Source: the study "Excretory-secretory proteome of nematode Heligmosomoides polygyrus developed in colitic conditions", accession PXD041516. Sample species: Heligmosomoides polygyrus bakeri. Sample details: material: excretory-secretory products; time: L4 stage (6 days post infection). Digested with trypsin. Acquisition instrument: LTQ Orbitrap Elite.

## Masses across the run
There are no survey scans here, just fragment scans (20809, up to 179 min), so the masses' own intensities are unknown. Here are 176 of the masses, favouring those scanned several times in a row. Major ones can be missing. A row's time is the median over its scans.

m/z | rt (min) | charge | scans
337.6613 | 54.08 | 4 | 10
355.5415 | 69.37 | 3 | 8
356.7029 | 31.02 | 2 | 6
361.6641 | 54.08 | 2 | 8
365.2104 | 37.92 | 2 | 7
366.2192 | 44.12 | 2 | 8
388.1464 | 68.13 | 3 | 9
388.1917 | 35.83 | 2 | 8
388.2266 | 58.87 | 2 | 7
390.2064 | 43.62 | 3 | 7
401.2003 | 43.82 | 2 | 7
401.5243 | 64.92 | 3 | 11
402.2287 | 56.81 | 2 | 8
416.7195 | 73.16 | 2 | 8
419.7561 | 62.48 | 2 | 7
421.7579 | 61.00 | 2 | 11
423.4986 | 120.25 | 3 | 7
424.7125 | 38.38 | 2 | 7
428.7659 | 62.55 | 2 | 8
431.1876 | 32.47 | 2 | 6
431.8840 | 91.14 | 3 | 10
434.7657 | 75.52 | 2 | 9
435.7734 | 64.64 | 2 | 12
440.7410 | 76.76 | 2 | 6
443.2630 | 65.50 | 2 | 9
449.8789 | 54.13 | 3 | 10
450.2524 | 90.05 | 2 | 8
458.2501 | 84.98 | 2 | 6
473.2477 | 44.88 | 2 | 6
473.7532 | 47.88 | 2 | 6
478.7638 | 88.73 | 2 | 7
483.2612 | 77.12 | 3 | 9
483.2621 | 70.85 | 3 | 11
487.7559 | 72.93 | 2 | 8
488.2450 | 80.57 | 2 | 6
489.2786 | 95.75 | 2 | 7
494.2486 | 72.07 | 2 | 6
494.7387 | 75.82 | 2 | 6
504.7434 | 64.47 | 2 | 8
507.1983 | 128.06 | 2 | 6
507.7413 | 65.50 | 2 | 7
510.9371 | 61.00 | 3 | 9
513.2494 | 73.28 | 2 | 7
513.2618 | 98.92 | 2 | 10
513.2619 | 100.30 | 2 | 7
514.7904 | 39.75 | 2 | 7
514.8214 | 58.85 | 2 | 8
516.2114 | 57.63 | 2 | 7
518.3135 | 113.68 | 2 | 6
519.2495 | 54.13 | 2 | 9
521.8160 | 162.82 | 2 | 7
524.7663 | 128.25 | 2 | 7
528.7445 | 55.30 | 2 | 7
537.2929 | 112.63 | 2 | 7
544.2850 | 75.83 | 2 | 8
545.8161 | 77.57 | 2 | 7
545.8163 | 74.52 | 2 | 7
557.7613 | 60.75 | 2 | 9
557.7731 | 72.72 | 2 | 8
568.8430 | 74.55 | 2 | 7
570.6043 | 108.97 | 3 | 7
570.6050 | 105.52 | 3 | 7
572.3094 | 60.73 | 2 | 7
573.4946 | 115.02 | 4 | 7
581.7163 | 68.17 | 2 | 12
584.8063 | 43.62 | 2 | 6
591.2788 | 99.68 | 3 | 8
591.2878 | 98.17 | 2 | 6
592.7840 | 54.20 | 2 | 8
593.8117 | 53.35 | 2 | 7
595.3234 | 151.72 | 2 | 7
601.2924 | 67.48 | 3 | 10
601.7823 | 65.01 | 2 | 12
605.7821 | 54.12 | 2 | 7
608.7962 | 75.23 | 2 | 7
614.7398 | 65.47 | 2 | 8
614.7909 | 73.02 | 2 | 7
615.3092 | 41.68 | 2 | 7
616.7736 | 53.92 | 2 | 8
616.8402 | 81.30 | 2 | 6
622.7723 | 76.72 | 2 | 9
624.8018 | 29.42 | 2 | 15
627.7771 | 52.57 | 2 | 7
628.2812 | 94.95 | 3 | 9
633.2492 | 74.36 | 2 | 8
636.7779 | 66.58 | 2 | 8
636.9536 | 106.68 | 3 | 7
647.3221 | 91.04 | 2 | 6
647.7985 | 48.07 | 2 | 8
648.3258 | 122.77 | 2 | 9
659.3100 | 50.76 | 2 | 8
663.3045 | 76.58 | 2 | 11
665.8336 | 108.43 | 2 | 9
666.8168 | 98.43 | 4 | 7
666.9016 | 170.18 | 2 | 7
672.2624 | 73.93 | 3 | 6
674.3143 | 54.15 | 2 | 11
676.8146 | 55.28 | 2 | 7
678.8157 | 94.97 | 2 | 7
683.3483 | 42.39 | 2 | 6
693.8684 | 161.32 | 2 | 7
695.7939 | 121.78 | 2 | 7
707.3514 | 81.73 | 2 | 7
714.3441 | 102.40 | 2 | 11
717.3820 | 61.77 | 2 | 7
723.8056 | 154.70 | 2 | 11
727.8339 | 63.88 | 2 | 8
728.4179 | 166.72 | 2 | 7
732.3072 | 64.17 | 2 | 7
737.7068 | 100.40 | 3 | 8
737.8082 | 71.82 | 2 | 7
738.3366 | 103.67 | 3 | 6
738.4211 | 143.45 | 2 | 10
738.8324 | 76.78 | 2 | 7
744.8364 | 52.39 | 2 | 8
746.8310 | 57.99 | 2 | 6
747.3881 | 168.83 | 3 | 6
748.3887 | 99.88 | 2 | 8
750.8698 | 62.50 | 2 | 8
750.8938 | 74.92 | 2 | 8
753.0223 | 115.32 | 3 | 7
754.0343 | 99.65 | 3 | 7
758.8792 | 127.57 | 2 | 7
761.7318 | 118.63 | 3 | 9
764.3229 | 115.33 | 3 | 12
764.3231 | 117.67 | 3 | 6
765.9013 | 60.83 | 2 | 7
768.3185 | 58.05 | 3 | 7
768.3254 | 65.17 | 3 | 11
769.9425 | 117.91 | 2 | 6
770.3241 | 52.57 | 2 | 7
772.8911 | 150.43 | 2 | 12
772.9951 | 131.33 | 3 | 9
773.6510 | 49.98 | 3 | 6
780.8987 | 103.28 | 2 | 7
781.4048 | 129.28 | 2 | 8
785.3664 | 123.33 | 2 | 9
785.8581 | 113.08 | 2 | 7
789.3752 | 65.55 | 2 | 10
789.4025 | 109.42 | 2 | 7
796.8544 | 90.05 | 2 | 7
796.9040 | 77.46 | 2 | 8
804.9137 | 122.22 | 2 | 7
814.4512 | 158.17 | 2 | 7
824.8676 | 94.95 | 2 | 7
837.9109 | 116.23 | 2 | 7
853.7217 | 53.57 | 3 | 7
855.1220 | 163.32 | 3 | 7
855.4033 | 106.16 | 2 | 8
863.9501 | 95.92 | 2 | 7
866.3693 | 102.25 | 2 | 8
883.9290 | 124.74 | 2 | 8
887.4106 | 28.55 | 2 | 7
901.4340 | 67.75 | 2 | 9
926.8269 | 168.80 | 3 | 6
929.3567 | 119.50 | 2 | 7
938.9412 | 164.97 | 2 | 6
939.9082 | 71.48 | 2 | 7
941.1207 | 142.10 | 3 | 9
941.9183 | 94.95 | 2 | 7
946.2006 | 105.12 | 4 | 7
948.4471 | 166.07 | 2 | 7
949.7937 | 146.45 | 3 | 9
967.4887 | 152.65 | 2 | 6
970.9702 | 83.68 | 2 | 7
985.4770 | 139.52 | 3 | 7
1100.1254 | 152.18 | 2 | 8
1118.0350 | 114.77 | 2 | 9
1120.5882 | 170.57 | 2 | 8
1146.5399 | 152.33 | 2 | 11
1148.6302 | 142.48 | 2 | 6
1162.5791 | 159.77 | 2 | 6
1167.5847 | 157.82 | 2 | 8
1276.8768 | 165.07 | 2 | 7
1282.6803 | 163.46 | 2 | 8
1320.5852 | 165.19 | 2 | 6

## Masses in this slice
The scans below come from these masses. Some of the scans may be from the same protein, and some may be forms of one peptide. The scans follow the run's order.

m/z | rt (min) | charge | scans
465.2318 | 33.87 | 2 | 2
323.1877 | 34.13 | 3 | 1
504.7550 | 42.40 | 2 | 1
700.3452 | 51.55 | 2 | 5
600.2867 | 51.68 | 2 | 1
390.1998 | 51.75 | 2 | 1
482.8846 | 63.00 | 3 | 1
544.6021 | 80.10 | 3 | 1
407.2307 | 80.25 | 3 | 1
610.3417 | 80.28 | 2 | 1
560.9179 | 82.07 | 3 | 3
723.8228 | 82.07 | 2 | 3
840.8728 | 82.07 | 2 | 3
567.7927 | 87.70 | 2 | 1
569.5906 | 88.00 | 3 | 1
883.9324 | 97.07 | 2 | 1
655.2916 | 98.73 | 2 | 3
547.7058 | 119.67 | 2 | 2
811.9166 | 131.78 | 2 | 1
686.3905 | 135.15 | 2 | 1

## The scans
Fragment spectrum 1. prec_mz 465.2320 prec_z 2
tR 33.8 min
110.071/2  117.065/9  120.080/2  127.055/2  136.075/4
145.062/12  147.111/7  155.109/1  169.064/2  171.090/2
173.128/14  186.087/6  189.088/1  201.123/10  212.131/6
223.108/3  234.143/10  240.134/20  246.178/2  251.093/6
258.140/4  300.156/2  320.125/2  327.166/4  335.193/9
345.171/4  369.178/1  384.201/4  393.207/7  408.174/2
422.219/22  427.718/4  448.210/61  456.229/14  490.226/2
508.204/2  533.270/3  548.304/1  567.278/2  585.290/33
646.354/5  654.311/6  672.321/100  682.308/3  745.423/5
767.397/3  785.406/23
Ion assignments:
672.321  y6
585.290  y5
785.406  y7
422.219  y4
240.134  b3-H2O
456.229  parent-H2O^2
173.128  internal-SL-CO
145.062  b2
201.123  internal-SL
234.143  y2
117.065  a2
335.193  y3
393.207  y7^2
147.111  y1
654.311  y6-H2O
427.718  y8-H2O^2
345.171  b4
136.075  Imm-Y
258.140  b3
327.166  b4-H2O
384.201  y7-H2O^2
767.397  y7-H2O
567.278  y5-H2O
490.226  b5-H2O
189.088  internal-ST
First choice: GSLSYSTSK, firm
Protein: Sushi domain-containing protein (HPBE_LOCUS4419, A0A183FDQ8)

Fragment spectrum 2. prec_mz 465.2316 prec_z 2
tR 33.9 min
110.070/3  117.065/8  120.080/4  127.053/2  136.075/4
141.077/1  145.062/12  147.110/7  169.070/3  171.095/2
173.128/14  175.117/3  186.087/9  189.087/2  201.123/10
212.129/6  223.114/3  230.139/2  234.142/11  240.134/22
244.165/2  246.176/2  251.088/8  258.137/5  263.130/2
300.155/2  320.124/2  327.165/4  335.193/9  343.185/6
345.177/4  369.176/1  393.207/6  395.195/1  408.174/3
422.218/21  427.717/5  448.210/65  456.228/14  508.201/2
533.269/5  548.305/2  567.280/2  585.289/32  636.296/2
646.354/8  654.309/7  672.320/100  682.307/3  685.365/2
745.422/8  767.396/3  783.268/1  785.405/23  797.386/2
The same precursor as scan 1 and at about the same time. The peaks in common include that scan's y1, y2, y3, y4, y5, y6, y7 and y7^2.
Ion assignments:
672.320  y6
585.289  y5
785.405  y7
240.134  b3-H2O
422.218  y4
456.228  parent-H2O^2
173.128  internal-SL-CO
145.062  b2
234.142  y2
201.123  internal-SL
335.193  y3
117.065  a2
147.110  y1
654.309  y6-H2O
393.207  y7^2
427.717  y8-H2O^2
136.075  Imm-Y
327.165  b4-H2O
345.177  b4
767.396  y7-H2O
189.087  internal-ST
567.280  y5-H2O
First choice: GSLSYSTSK, firm
Protein: Sushi domain-containing protein (HPBE_LOCUS4419, A0A183FDQ8)

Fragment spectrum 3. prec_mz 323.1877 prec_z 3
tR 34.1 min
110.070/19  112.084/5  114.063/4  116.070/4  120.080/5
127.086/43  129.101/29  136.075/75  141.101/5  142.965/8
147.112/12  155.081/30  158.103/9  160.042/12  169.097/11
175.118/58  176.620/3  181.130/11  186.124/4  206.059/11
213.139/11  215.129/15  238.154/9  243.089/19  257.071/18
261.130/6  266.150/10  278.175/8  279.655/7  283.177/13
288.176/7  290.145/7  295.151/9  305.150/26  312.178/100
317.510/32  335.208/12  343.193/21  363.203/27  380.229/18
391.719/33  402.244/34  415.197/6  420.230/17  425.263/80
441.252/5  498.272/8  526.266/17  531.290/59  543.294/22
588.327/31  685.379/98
Ion assignments:
312.178  y2
685.379  y5
425.263  y3
136.075  Imm-Y
175.118  y1
127.086  internal-GP-CO
391.719  y6^2
317.510  parent-NH3^3
588.327  y4
155.081  internal-GP
363.203  b4-NH3
543.294  b5
343.193  y5^2
110.070  Imm-H
380.229  b4
420.230  y7^2
526.266  b5-NH3
283.177  b3
169.097  b2-NH3
266.150  b3-NH3
295.151  y2-NH3
415.197  internal-GPPY
186.124  b2
First choice: KGPPYLHR, firm
Protein: Sushi domain-containing protein (HPBE_LOCUS11296, A0A183FTC0)

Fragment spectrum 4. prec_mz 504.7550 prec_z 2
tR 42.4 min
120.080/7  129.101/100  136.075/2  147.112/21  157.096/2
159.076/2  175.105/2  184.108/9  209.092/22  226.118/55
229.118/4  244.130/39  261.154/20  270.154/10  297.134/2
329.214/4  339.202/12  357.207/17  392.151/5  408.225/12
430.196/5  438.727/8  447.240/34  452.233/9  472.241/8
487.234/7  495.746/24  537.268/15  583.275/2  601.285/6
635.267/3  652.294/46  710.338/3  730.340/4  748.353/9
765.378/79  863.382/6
Ion assignments:
129.101  y1-H2O
765.378  y6
226.118  b2-H2O
244.130  b2
447.240  y7^2
495.746  parent-H2O^2
147.112  y1
261.154  y2
537.268  y4
408.225  y3
748.353  b6
472.241  b4
438.727  y7-NH3^2
120.080  Imm-F
601.285  b5
730.340  b6-H2O
229.118  internal-VE
583.275  b5-H2O
First choice: DKVEEFNK, firm
Protein: a variant or close relative of DUF148 domain-containing protein (HPBE_LOCUS12817, A0A183FWJ5)

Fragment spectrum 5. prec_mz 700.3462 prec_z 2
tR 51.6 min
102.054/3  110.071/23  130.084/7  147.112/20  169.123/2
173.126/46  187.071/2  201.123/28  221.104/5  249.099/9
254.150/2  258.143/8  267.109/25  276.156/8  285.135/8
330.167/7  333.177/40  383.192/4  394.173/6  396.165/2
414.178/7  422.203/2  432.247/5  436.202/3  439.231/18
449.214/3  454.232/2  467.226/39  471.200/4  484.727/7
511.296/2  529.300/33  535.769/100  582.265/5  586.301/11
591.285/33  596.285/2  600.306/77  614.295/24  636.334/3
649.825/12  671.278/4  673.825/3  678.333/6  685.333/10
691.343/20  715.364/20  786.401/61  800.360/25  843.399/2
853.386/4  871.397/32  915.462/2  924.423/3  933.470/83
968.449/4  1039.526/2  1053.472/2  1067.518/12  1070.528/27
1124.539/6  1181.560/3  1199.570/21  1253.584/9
Ion assignments:
535.769  y10^2
933.470  y9
786.401  y8
173.126  a2
333.177  y3
467.226  b4
591.285  y11-H2O^2
529.300  y5
871.397  b8
201.123  b2
1070.528  y10
267.109  internal-EH
800.360  b7
614.295  b5
110.071  Imm-H
1199.570  y11
147.112  y1
691.343  parent-H2O^2
715.364  y7
439.231  a4
649.825  y12^2
1067.518  b10
586.301  a5
685.333  b6
249.099  internal-EH-H2O
1253.584  b12
285.135  internal-HF
276.156  y2
258.143  y2-H2O
414.178  internal-EHF
330.167  b3
484.727  b9^2
1124.539  b11
432.247  y4
383.192  internal-DAPV
853.386  b8-H2O
471.200  internal-HFAD
968.449  b9
102.054  Imm-E
1181.560  y11-H2O
436.202  b8^2
449.214  b4-H2O
843.399  a8
254.150  internal-PVG
1039.526  a10
187.071  internal-AD
596.285  b5-H2O
396.165  internal-EHF-H2O
915.462  y9-H2O
First choice: TVEHFADAPVGEK, firm
Protein: BZIP domain-containing protein (HPBE_LOCUS8975, A0A183FNB5)

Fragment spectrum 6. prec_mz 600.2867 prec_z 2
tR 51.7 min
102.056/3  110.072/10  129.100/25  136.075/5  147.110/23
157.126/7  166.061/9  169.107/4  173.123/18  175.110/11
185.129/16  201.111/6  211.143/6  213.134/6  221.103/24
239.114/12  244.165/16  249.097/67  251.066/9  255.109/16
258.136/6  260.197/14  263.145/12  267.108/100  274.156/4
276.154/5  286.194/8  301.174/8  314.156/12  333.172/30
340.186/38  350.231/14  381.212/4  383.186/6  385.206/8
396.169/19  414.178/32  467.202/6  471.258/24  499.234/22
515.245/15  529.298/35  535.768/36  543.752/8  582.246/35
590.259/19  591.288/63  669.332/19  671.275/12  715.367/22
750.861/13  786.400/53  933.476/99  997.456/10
Relative to scan 5, this peptide measures about 200.12 Da lighter. Recurring here: that scan's y1, y2, y3, y5, y7, y8, y9 and y10^2. Moved by the same mass: that scan's b4 to 267.108 (b2 here), b5 to 414.178 (b3 here), b8 to 671.275 (b6 here).
Ion assignments:
267.108  b2
933.476  y9
249.097  b2-H2O
591.288  parent-H2O^2
786.400  y8
535.768  y10^2
529.298  y5
414.178  b3
333.172  y3
147.110  y1
715.367  y7
396.169  b3-H2O
239.114  a2
671.275  b6
110.072  Imm-H
467.202  b4-H2O
276.154  y2
102.056  a1
First choice: EHFADAPVGEK, firm
Protein: BZIP domain-containing protein (HPBE_LOCUS8975, A0A183FNB5)

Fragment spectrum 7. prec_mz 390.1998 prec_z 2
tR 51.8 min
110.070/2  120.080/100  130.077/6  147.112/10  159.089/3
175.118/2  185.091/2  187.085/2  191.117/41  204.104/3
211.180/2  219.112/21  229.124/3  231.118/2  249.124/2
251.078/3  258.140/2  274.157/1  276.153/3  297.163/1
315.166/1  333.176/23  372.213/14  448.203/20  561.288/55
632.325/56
Ion assignments:
120.080  Imm-F
632.325  y6
561.288  y5
191.117  a2
333.176  y3
219.112  b2
448.203  y4
147.112  y1
276.153  y2
315.166  y3-H2O
First choice: FALDGEK, firm
Protein: BZIP domain-containing protein (HPBE_LOCUS8975, A0A183FNB5)

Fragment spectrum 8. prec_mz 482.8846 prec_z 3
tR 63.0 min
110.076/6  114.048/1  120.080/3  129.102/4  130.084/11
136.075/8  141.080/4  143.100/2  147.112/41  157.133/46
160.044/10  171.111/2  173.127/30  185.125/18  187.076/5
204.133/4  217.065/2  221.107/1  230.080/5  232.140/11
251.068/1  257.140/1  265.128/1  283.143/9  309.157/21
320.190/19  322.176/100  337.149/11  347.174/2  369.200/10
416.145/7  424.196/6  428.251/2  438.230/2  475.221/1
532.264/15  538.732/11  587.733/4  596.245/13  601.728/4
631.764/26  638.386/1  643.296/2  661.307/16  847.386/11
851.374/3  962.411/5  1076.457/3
Ion assignments:
157.133  a2
631.764  y10^2
661.307  y5
532.264  y4
596.245  y9^2
232.140  y2
847.386  y6
538.732  y8^2
369.200  y3
136.075  Imm-Y
416.145  internal-ADND
424.196  y6^2
962.411  y7
587.733  y9-NH3^2
1076.457  y8
643.296  y5-H2O
First choice: ALADNDWEYHGR, firm
Protein: Sushi domain-containing protein (HPBE_LOCUS4419, A0A183FDQ8)

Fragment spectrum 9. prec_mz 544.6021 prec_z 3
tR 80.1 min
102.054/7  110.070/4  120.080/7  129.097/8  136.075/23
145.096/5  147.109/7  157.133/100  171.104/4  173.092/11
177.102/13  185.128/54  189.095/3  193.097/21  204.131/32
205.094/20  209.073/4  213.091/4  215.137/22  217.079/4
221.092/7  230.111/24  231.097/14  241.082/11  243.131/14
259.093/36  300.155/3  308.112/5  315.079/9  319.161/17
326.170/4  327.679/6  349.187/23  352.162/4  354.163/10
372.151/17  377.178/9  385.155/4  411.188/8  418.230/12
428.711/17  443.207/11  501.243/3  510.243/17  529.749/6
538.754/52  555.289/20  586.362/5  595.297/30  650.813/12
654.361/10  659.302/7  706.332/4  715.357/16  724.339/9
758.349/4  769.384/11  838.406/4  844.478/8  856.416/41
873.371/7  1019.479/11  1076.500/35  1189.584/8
Ion assignments:
157.133  a2
185.128  b2
538.754  y10^2
856.416  y8
259.093  internal-EE
1076.500  y10
595.297  y11^2
136.075  Imm-Y
193.097  internal-GY-CO
555.289  y5
428.711  y8^2
510.243  y9^2
319.161  y3
231.097  internal-EE-CO
650.813  y12-H2O^2
418.230  y4
769.384  y7
1019.479  y9
241.082  internal-EE-H2O
654.361  y6
724.339  y13^2
1189.584  y11
102.054  Imm-E
221.092  internal-GY
327.679  y6^2
529.749  y10-H2O^2
352.162  internal-DVH
110.070  Imm-H
838.406  y8-H2O
300.155  internal-ELG
501.243  y9-H2O^2
First choice: ALEELGYSDVHVDGK, firm
Protein: Sushi domain-containing protein (HPBE_LOCUS4419, A0A183FDQ8)

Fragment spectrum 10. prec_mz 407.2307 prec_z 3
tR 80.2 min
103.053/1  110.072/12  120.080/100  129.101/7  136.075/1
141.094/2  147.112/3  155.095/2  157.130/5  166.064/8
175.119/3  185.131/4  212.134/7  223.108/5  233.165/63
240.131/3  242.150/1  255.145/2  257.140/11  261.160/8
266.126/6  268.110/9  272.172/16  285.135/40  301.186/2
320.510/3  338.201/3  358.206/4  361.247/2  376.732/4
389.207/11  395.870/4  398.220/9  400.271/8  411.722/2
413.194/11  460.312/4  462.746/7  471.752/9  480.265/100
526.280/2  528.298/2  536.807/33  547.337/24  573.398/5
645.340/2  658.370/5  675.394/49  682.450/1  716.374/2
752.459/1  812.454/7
Ion assignments:
120.080  Imm-F
480.265  y7^2
233.165  a2
675.394  y5
285.135  internal-FH
536.807  y8^2
547.337  y4
272.172  y2
110.072  Imm-H
257.140  internal-FH-CO
413.194  internal-FHQ
398.220  y6-NH3^2
471.752  y7-NH3^2
261.160  b2
400.271  y3
812.454  y6
266.126  internal-HQ
658.370  y5-NH3
358.206  y8^3
175.119  y1
320.510  y7^3
338.201  y5^2
528.298  y8-NH3^2
255.145  y2-NH3
526.280  internal-IFHQ
First choice: FIFHQFKPR, firm
Protein: DUF148 domain-containing protein (HPBE_LOCUS12817, A0A183FWJ5)

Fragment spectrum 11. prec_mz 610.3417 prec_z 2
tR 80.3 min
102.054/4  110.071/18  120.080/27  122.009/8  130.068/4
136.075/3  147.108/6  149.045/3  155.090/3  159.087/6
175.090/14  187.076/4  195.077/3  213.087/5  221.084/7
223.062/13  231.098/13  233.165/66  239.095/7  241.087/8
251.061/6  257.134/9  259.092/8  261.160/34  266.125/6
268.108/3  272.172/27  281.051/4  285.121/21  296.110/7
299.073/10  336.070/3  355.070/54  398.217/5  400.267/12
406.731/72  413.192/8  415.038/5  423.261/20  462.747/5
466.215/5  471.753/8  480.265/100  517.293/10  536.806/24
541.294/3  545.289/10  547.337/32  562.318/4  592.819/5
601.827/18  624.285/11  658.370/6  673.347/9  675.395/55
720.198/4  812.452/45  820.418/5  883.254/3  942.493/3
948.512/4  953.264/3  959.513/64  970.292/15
Same neutral mass as scan 10, at another charge and at about the same time. Recurring here: that scan's b2, y2, y3, y4, y5, y6, y7^2 and y8^2.
Ion assignments:
480.265  y7^2
406.731  y6^2
233.165  a2
675.395  y5
812.452  y6
261.160  b2
547.337  y4
120.080  Imm-F
272.172  y2
536.806  y8^2
110.071  Imm-H
601.827  parent-NH3^2
400.267  y3
517.293  a4
545.289  b4
673.347  b5
471.753  y7-NH3^2
413.192  internal-FHQ
266.125  internal-HQ
658.370  y5-NH3
820.418  b6
398.217  y6-NH3^2
948.512  b7
942.493  y7-NH3
First choice: FIFHQFKPR, firm
Protein: DUF148 domain-containing protein (HPBE_LOCUS12817, A0A183FWJ5)

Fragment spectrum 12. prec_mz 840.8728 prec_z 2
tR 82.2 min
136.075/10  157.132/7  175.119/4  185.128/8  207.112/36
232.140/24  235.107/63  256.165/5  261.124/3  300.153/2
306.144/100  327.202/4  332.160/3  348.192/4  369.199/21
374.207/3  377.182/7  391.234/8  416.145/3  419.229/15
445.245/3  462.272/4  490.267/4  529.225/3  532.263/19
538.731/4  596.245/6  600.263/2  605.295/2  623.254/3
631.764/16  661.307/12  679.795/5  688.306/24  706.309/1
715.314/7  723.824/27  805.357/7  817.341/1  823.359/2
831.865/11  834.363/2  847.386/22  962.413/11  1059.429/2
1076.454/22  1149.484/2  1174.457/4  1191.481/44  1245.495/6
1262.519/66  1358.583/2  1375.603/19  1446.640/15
Compared with scan 8, this peptide measures about 234.10 Da heavier. Recurring here: that scan's y4, y5, y6, y7, y8, y8^2, y9^2 and y10^2.
Ion assignments:
306.144  b3
1262.519  y10
235.107  b2
1191.481  y9
207.112  a2
723.824  y12^2
232.140  y2
688.306  y11^2
847.386  y6
1076.454  y8
369.199  y3
532.263  y4
1375.603  y11
631.764  y10^2
1446.640  y12
419.229  b4
661.307  y5
962.413  y7
831.865  parent-H2O^2
136.075  Imm-Y
391.234  a4
185.128  internal-AL
157.132  internal-AL-CO
805.357  y13^2
715.314  y12-NH3^2
596.245  y9^2
1245.495  y10-NH3
679.795  y11-NH3^2
256.165  internal-ALA
490.267  b5
462.272  a5
538.731  y8^2
348.192  internal-YAL
175.119  y1
1174.457  y9-NH3
623.254  y10-NH3^2
416.145  internal-ADND
834.363  b8
300.153  internal-LAD
1059.429  y8-NH3
605.295  b6
1358.583  y11-NH3
1149.484  b10
817.341  b8-NH3
First choice: AYALADNDWEYHGR, firm
Protein: Sushi domain-containing protein (HPBE_LOCUS4419, A0A183FDQ8)

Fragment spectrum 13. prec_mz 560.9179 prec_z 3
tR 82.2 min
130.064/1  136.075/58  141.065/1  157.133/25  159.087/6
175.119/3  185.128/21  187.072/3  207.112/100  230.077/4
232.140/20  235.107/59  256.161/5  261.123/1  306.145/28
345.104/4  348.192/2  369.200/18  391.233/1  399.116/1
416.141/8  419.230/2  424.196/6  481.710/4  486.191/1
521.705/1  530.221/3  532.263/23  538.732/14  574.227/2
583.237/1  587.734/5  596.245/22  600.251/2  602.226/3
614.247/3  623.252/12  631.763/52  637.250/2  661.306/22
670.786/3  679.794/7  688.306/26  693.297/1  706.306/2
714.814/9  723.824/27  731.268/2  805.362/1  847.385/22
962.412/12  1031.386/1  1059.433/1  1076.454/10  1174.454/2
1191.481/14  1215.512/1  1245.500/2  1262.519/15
The same neutral mass as scan 12, in a different charge state and at about the same time. Shared peaks include that scan's y8^2, y9, y9^2, y10, y10^2, y11^2, y12^2 and y13^2.
Ion assignments:
207.112  a2
235.107  b2
136.075  Imm-Y
631.763  y10^2
306.145  b3
723.824  y12^2
688.306  y11^2
157.133  internal-AL-CO
532.263  y4
596.245  y9^2
661.306  y5
847.385  y6
185.128  internal-AL
232.140  y2
369.200  y3
1262.519  y10
1191.481  y9
538.732  y8^2
962.412  y7
623.252  y10-NH3^2
1076.454  y8
714.814  y12-H2O^2
416.141  internal-ADND
679.794  y11-NH3^2
424.196  y6^2
587.734  y9-NH3^2
230.077  internal-DN
345.104  internal-DND
481.710  y7^2
530.221  y8-NH3^2
175.119  y1
187.072  internal-AD
1245.500  y10-NH3
419.230  b4
348.192  internal-YAL
1174.454  y9-NH3
805.362  y13^2
391.233  a4
1059.433  y8-NH3
First choice: AYALADNDWEYHGR, firm
Protein: Sushi domain-containing protein (HPBE_LOCUS4419, A0A183FDQ8)

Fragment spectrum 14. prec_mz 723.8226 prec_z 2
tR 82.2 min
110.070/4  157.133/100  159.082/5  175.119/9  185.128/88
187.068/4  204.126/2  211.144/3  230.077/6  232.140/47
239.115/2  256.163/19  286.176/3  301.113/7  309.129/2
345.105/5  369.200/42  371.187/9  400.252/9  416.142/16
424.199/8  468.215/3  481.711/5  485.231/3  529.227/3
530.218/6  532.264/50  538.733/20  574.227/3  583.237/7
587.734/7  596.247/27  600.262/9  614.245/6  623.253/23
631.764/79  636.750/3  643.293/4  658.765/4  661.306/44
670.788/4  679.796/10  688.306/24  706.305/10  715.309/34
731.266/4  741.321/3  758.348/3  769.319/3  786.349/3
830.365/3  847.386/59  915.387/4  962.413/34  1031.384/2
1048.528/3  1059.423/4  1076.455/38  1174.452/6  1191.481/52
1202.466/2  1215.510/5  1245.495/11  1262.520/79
The same neutral mass as scan 8, in a different charge state, but 19 min later. Shared peaks include that scan's y5, y6, y6^2, y7, y8, y8^2, y9^2 and y10^2.
Ion assignments:
157.133  a2
185.128  b2
631.764  y10^2
1262.520  y10
847.386  y6
1191.481  y9
532.264  y4
232.140  y2
661.306  y5
369.200  y3
1076.455  y8
715.309  parent-NH3^2
962.413  y7
596.247  y9^2
688.306  y11^2
623.253  y10-NH3^2
538.733  y8^2
256.163  b3
416.142  internal-ADND
1245.495  y10-NH3
679.796  y11-NH3^2
175.119  y1
600.262  b6
424.199  y6^2
301.113  internal-ADN
587.734  y9-NH3^2
583.237  b6-NH3
1174.452  y9-NH3
530.218  y8-NH3^2
230.077  internal-DN
1215.510  b10
345.105  internal-DND
481.711  y7^2
1059.423  y8-NH3
110.070  Imm-H
643.293  y5-H2O
915.387  b8
830.365  y6-NH3
485.231  b5
468.215  b5-NH3
769.319  b7-NH3
786.349  b7
758.348  a7
First choice: ALADNDWEYHGR, firm
Protein: Sushi domain-containing protein (HPBE_LOCUS4419, A0A183FDQ8)

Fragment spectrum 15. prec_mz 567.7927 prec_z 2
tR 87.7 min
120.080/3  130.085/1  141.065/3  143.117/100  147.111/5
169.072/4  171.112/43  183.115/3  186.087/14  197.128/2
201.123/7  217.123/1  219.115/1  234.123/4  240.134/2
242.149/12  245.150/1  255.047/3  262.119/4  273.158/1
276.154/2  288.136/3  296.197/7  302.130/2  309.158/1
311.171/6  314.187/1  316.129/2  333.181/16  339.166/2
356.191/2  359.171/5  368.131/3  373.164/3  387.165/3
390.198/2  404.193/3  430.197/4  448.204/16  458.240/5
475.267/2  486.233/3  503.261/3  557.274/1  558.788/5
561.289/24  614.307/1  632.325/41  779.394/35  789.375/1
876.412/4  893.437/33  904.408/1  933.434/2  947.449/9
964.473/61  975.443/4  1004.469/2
Relative to scan 7, the neutral mass is about 355.19 Da heavier. Recurring here: that scan's y1, y2, y3, y4, y5 and y6.
Ion assignments:
143.117  a2
964.473  y9
171.112  b2
632.325  y6
779.394  y7
893.437  y8
561.289  y5
333.181  y3
448.204  y4
186.087  internal-AN
242.149  b3
947.449  y9-NH3
558.788  parent-H2O^2
147.111  y1
876.412  y8-NH3
234.123  internal-NF-CO
262.119  internal-NF
430.197  y4-H2O
404.193  internal-ANFA
120.080  Imm-F
486.233  b5-NH3
503.261  b5
356.191  b4
339.166  b4-NH3
390.198  y7^2
276.154  y2
475.267  a5
130.085  y1-NH3
557.274  b6-NH3
614.307  y6-H2O
219.115  internal-FA
First choice: GIANFALDGEK, firm
Protein: BZIP domain-containing protein (HPBE_LOCUS8975, A0A183FNB5)

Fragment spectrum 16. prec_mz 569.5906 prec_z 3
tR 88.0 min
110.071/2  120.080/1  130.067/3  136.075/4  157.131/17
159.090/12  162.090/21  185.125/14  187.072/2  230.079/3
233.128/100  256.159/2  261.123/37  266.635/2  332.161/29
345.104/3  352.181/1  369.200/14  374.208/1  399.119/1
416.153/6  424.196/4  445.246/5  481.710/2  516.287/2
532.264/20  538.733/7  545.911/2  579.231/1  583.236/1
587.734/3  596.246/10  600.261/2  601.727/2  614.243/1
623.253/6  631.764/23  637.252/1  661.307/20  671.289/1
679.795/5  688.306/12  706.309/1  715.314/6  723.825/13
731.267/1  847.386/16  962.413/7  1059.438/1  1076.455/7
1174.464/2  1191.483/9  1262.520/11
Against scan 13, the neutral mass is about 26.02 Da heavier. Shared peaks include that scan's y8, y8^2, y9, y9^2, y10, y10^2, y11^2 and y12^2. Shifted by that mass: that scan's b2 to 261.123, b3 to 332.161, b4 to 445.246.
Ion assignments:
233.128  a2
261.123  b2
332.161  b3
631.764  y10^2
532.264  y4
661.307  y5
847.386  y6
369.200  y3
723.825  y12^2
688.306  y11^2
159.090  Imm-W
1262.520  y10
596.246  y9^2
1191.483  y9
538.733  y8^2
962.413  y7
1076.455  y8
623.253  y10-NH3^2
715.314  y12-NH3^2
445.246  b4
679.795  y11-NH3^2
136.075  Imm-Y
424.196  y6^2
230.079  internal-DN
345.104  internal-DND
587.734  y9-NH3^2
481.710  y7^2
266.635  y4^2
187.072  internal-AD
110.071  Imm-H
516.287  b5
1174.464  y9-NH3
1059.438  y8-NH3
First choice: [Delta:H(2)C(2)]-AYALADNDWEYHGR, fair
Protein: Sushi domain-containing protein (HPBE_LOCUS4419, A0A183FDQ8), if the peptide is right

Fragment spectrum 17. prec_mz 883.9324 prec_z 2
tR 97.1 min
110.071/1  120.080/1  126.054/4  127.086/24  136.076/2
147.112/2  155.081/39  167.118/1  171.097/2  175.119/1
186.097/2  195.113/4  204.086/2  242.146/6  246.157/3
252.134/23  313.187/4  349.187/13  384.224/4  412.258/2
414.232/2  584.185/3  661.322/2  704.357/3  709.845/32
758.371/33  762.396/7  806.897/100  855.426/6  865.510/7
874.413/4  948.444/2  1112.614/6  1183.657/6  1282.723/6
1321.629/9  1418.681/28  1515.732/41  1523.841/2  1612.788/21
Ion assignments:
806.897  y14^2
1515.732  y13
155.081  b2
758.371  y13^2
709.845  y12^2
1418.681  y12
127.086  a2
252.134  b3
1612.788  y14
349.187  b4
1321.629  y11
855.426  y15^2
195.113  internal-PP
704.357  y6
246.157  y2
661.322  y11^2
136.076  Imm-Y
175.119  y1
167.118  internal-PP-CO
First choice: GPPPPPYLDEVTEEAR, speculative; alternatively GPPPPPYLEDVTEEAR, speculative; alternatively GPPPPPYLEEVSEEAR, speculative

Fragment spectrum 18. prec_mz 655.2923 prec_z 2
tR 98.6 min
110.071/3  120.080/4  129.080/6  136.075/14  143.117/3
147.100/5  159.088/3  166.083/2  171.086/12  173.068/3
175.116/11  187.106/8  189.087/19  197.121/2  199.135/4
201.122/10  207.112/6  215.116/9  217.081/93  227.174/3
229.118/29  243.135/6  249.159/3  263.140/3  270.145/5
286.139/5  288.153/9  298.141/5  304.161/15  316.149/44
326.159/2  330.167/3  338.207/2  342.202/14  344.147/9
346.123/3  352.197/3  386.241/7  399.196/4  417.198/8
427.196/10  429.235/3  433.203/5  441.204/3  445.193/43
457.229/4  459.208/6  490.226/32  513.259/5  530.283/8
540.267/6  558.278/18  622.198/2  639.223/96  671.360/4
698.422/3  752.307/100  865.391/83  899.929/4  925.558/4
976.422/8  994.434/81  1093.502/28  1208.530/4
Ion assignments:
752.307  y6
639.223  y5
217.081  b2
865.391  y7
994.434  y8
316.149  b3
445.193  b4
490.226  y4
229.118  internal-VE
1093.502  y9
189.087  a2
558.278  b5
304.161  y2
342.202  internal-VEL
175.116  y1
201.122  internal-VE-CO
344.147  internal-DVE
288.153  a3
417.198  a4
976.422  y8-H2O
530.283  a5
540.267  b5-H2O
243.135  internal-EL
298.141  b3-H2O
433.203  y3
457.229  internal-DVEL
671.360  b6
1208.530  y10
227.174  internal-LL
622.198  y5-NH3
First choice: TDVELLC[Methylthio]GEER, firm
Protein: Sushi domain-containing protein (HPBE_LOCUS4419, A0A183FDQ8)

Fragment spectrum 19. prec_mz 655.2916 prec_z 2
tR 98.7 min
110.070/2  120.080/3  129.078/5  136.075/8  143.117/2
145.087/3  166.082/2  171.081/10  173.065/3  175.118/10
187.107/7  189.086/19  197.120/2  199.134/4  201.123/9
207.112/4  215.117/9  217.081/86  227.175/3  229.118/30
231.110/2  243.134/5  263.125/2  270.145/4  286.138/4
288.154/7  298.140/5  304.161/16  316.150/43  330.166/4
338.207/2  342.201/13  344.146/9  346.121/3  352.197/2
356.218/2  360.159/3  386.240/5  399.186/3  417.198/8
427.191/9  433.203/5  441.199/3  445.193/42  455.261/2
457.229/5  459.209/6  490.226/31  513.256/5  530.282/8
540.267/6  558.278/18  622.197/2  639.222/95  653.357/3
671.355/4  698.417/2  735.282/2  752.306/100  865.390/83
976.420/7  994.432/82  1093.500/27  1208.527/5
Same precursor as scan 18 and at about the same time. Shared peaks include scan 18's y3, y4, y5, y6, y7, y8, y9 and y10.
Ion assignments:
752.306  y6
639.222  y5
217.081  b2
865.390  y7
994.432  y8
316.150  b3
445.193  b4
490.226  y4
229.118  internal-VE
1093.500  y9
189.086  a2
558.278  b5
304.161  y2
342.201  internal-VEL
175.118  y1
344.146  internal-DVE
201.123  internal-VE-CO
530.282  a5
417.198  a4
976.420  y8-H2O
288.154  a3
540.267  b5-H2O
433.203  y3
243.134  internal-EL
298.140  b3-H2O
1208.527  y10
457.229  internal-DVEL
671.355  b6
227.175  internal-LL
622.197  y5-NH3
338.207  internal-ELL-H2O
356.218  internal-ELL
735.282  y6-NH3
First choice: TDVELLC[Methylthio]GEER, firm
Protein: Sushi domain-containing protein (HPBE_LOCUS4419, A0A183FDQ8)

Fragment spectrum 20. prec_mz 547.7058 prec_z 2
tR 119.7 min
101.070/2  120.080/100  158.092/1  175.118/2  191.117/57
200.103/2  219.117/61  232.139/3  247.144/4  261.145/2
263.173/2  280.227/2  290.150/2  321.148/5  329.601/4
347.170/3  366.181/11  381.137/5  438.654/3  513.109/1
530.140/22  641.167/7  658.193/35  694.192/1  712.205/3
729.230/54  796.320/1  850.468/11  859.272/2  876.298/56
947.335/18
Ion assignments:
120.080  Imm-F
191.117  a2
876.298  y7
729.230  y6
658.193  y5
947.335  y8
366.181  b3
641.167  y5-NH3
381.137  y3
329.601  y5^2
347.170  internal-FAQ
232.139  y2
438.654  y7^2
712.205  y6-NH3
200.103  internal-AQ
859.272  y7-NH3
290.150  internal-AFA
175.118  y1
101.070  Imm-Q
513.109  y4-NH3
158.092  y1-NH3
First choice: FAFAQC[Methylthio]C[Methylthio]GR, firm
Protein: Sushi domain-containing protein (HPBE_LOCUS4419, A0A183FDQ8)

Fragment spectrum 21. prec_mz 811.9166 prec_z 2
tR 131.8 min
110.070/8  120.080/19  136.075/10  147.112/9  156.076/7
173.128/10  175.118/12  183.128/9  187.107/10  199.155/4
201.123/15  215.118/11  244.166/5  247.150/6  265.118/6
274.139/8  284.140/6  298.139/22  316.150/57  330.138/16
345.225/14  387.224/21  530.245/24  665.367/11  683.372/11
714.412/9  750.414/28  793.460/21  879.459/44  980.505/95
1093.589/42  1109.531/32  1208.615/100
Ion assignments:
1208.615  y10
980.505  y8
316.150  b3
879.459  y7
1093.589  y9
750.414  y6
530.245  b5
298.139  b3-H2O
201.123  b2
345.225  y3
175.118  y1
173.128  a2
136.075  Imm-Y
First choice: LSDVDLTELYEGLR, firm
Protein: Pyridoxal kinase (HPBE_LOCUS9989, A0A3P8CE29)

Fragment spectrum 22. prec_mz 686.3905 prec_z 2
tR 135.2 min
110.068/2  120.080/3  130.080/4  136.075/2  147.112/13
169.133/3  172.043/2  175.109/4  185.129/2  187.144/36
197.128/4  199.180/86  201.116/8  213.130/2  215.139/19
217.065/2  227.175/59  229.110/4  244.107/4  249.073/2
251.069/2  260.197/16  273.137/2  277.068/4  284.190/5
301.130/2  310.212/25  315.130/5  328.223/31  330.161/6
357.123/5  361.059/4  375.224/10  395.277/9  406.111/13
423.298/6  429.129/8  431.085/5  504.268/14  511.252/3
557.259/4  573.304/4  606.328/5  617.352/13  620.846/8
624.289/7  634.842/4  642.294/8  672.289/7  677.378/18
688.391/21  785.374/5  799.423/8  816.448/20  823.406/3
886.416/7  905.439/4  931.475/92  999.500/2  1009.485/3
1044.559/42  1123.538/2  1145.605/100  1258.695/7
Ion assignments:
1145.605  y10
931.475  y8
199.180  a2
227.175  b2
1044.559  y9
187.144  internal-LT-CO
328.223  b3
310.212  b3-H2O
688.391  y6
816.448  y7
215.139  internal-LT
260.197  y2
504.268  y4
617.352  y5
147.112  y1
375.224  y3
799.423  y7-NH3
620.846  y11-H2O^2
1258.695  y11
423.298  b4-H2O
315.130  internal-DQA
197.128  internal-LT-H2O
573.304  y10^2
185.129  internal-AL
First choice: LLTIDQALEDIK, firm
Protein: Serine protease K12H4.7 (HPBE_LOCUS17815, A0A3P8AH85)

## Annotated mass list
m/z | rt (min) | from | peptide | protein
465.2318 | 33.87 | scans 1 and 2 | GSLSYSTSK | Sushi domain-containing protein (A0A183FDQ8)
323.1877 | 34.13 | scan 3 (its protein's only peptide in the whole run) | KGPPYLHR | Sushi domain-containing protein (A0A183FTC0) (rests on one peptide)
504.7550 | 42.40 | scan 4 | DKVEEFNK | a variant or close relative of DUF148 domain-containing protein (A0A183FWJ5)
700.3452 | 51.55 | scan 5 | TVEHFADAPVGEK | BZIP domain-containing protein (A0A183FNB5)
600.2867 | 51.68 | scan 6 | EHFADAPVGEK | BZIP domain-containing protein (A0A183FNB5)
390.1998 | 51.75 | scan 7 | FALDGEK | BZIP domain-containing protein (A0A183FNB5)
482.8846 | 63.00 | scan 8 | ALADNDWEYHGR | Sushi domain-containing protein (A0A183FDQ8)
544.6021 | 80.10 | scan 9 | ALEELGYSDVHVDGK | Sushi domain-containing protein (A0A183FDQ8)
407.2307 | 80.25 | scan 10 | FIFHQFKPR | DUF148 domain-containing protein (A0A183FWJ5)
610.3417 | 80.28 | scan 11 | FIFHQFKPR | DUF148 domain-containing protein (A0A183FWJ5)
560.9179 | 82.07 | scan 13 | AYALADNDWEYHGR | Sushi domain-containing protein (A0A183FDQ8)
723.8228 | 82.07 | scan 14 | ALADNDWEYHGR | Sushi domain-containing protein (A0A183FDQ8)
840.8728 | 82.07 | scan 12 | AYALADNDWEYHGR | Sushi domain-containing protein (A0A183FDQ8)
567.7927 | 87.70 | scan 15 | GIANFALDGEK | BZIP domain-containing protein (A0A183FNB5)
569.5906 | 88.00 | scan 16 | [Delta:H(2)C(2)]-AYALADNDWEYHGR (uncertain) | Sushi domain-containing protein (A0A183FDQ8), if the peptide is right
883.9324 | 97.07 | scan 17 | GPPPPPYLDEVTEEAR (only a guess) | -
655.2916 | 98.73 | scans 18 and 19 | TDVELLC[Methylthio]GEER | Sushi domain-containing protein (A0A183FDQ8)
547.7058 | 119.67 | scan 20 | FAFAQC[Methylthio]C[Methylthio]GR | Sushi domain-containing protein (A0A183FDQ8)
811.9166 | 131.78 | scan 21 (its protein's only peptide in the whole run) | LSDVDLTELYEGLR | Pyridoxal kinase (A0A3P8CE29) (rests on one peptide)
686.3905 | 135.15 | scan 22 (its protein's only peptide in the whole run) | LLTIDQALEDIK | Serine protease K12H4.7 (A0A3P8AH85) (rests on one peptide)

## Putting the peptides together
- Scans 1, 2, 8, 9, 12, 13, 14, 18, 19 and 20: 6 peptides of Sushi domain-containing protein (HPBE_LOCUS4419, A0A183FDQ8). These scans cover residues 18-40, 113-127, 137-147 and 281-289 of its 421 residues. Scan 16 may belong here too.
- Scans 4, 10 and 11: 2 peptides of DUF148 domain-containing protein (HPBE_LOCUS12817, A0A183FWJ5) or of its close relatives.
- Scans 5, 6, 7 and 15: 4 peptides of BZIP domain-containing protein (HPBE_LOCUS8975, A0A183FNB5). These scans cover residues 40-63 of its 129 residues.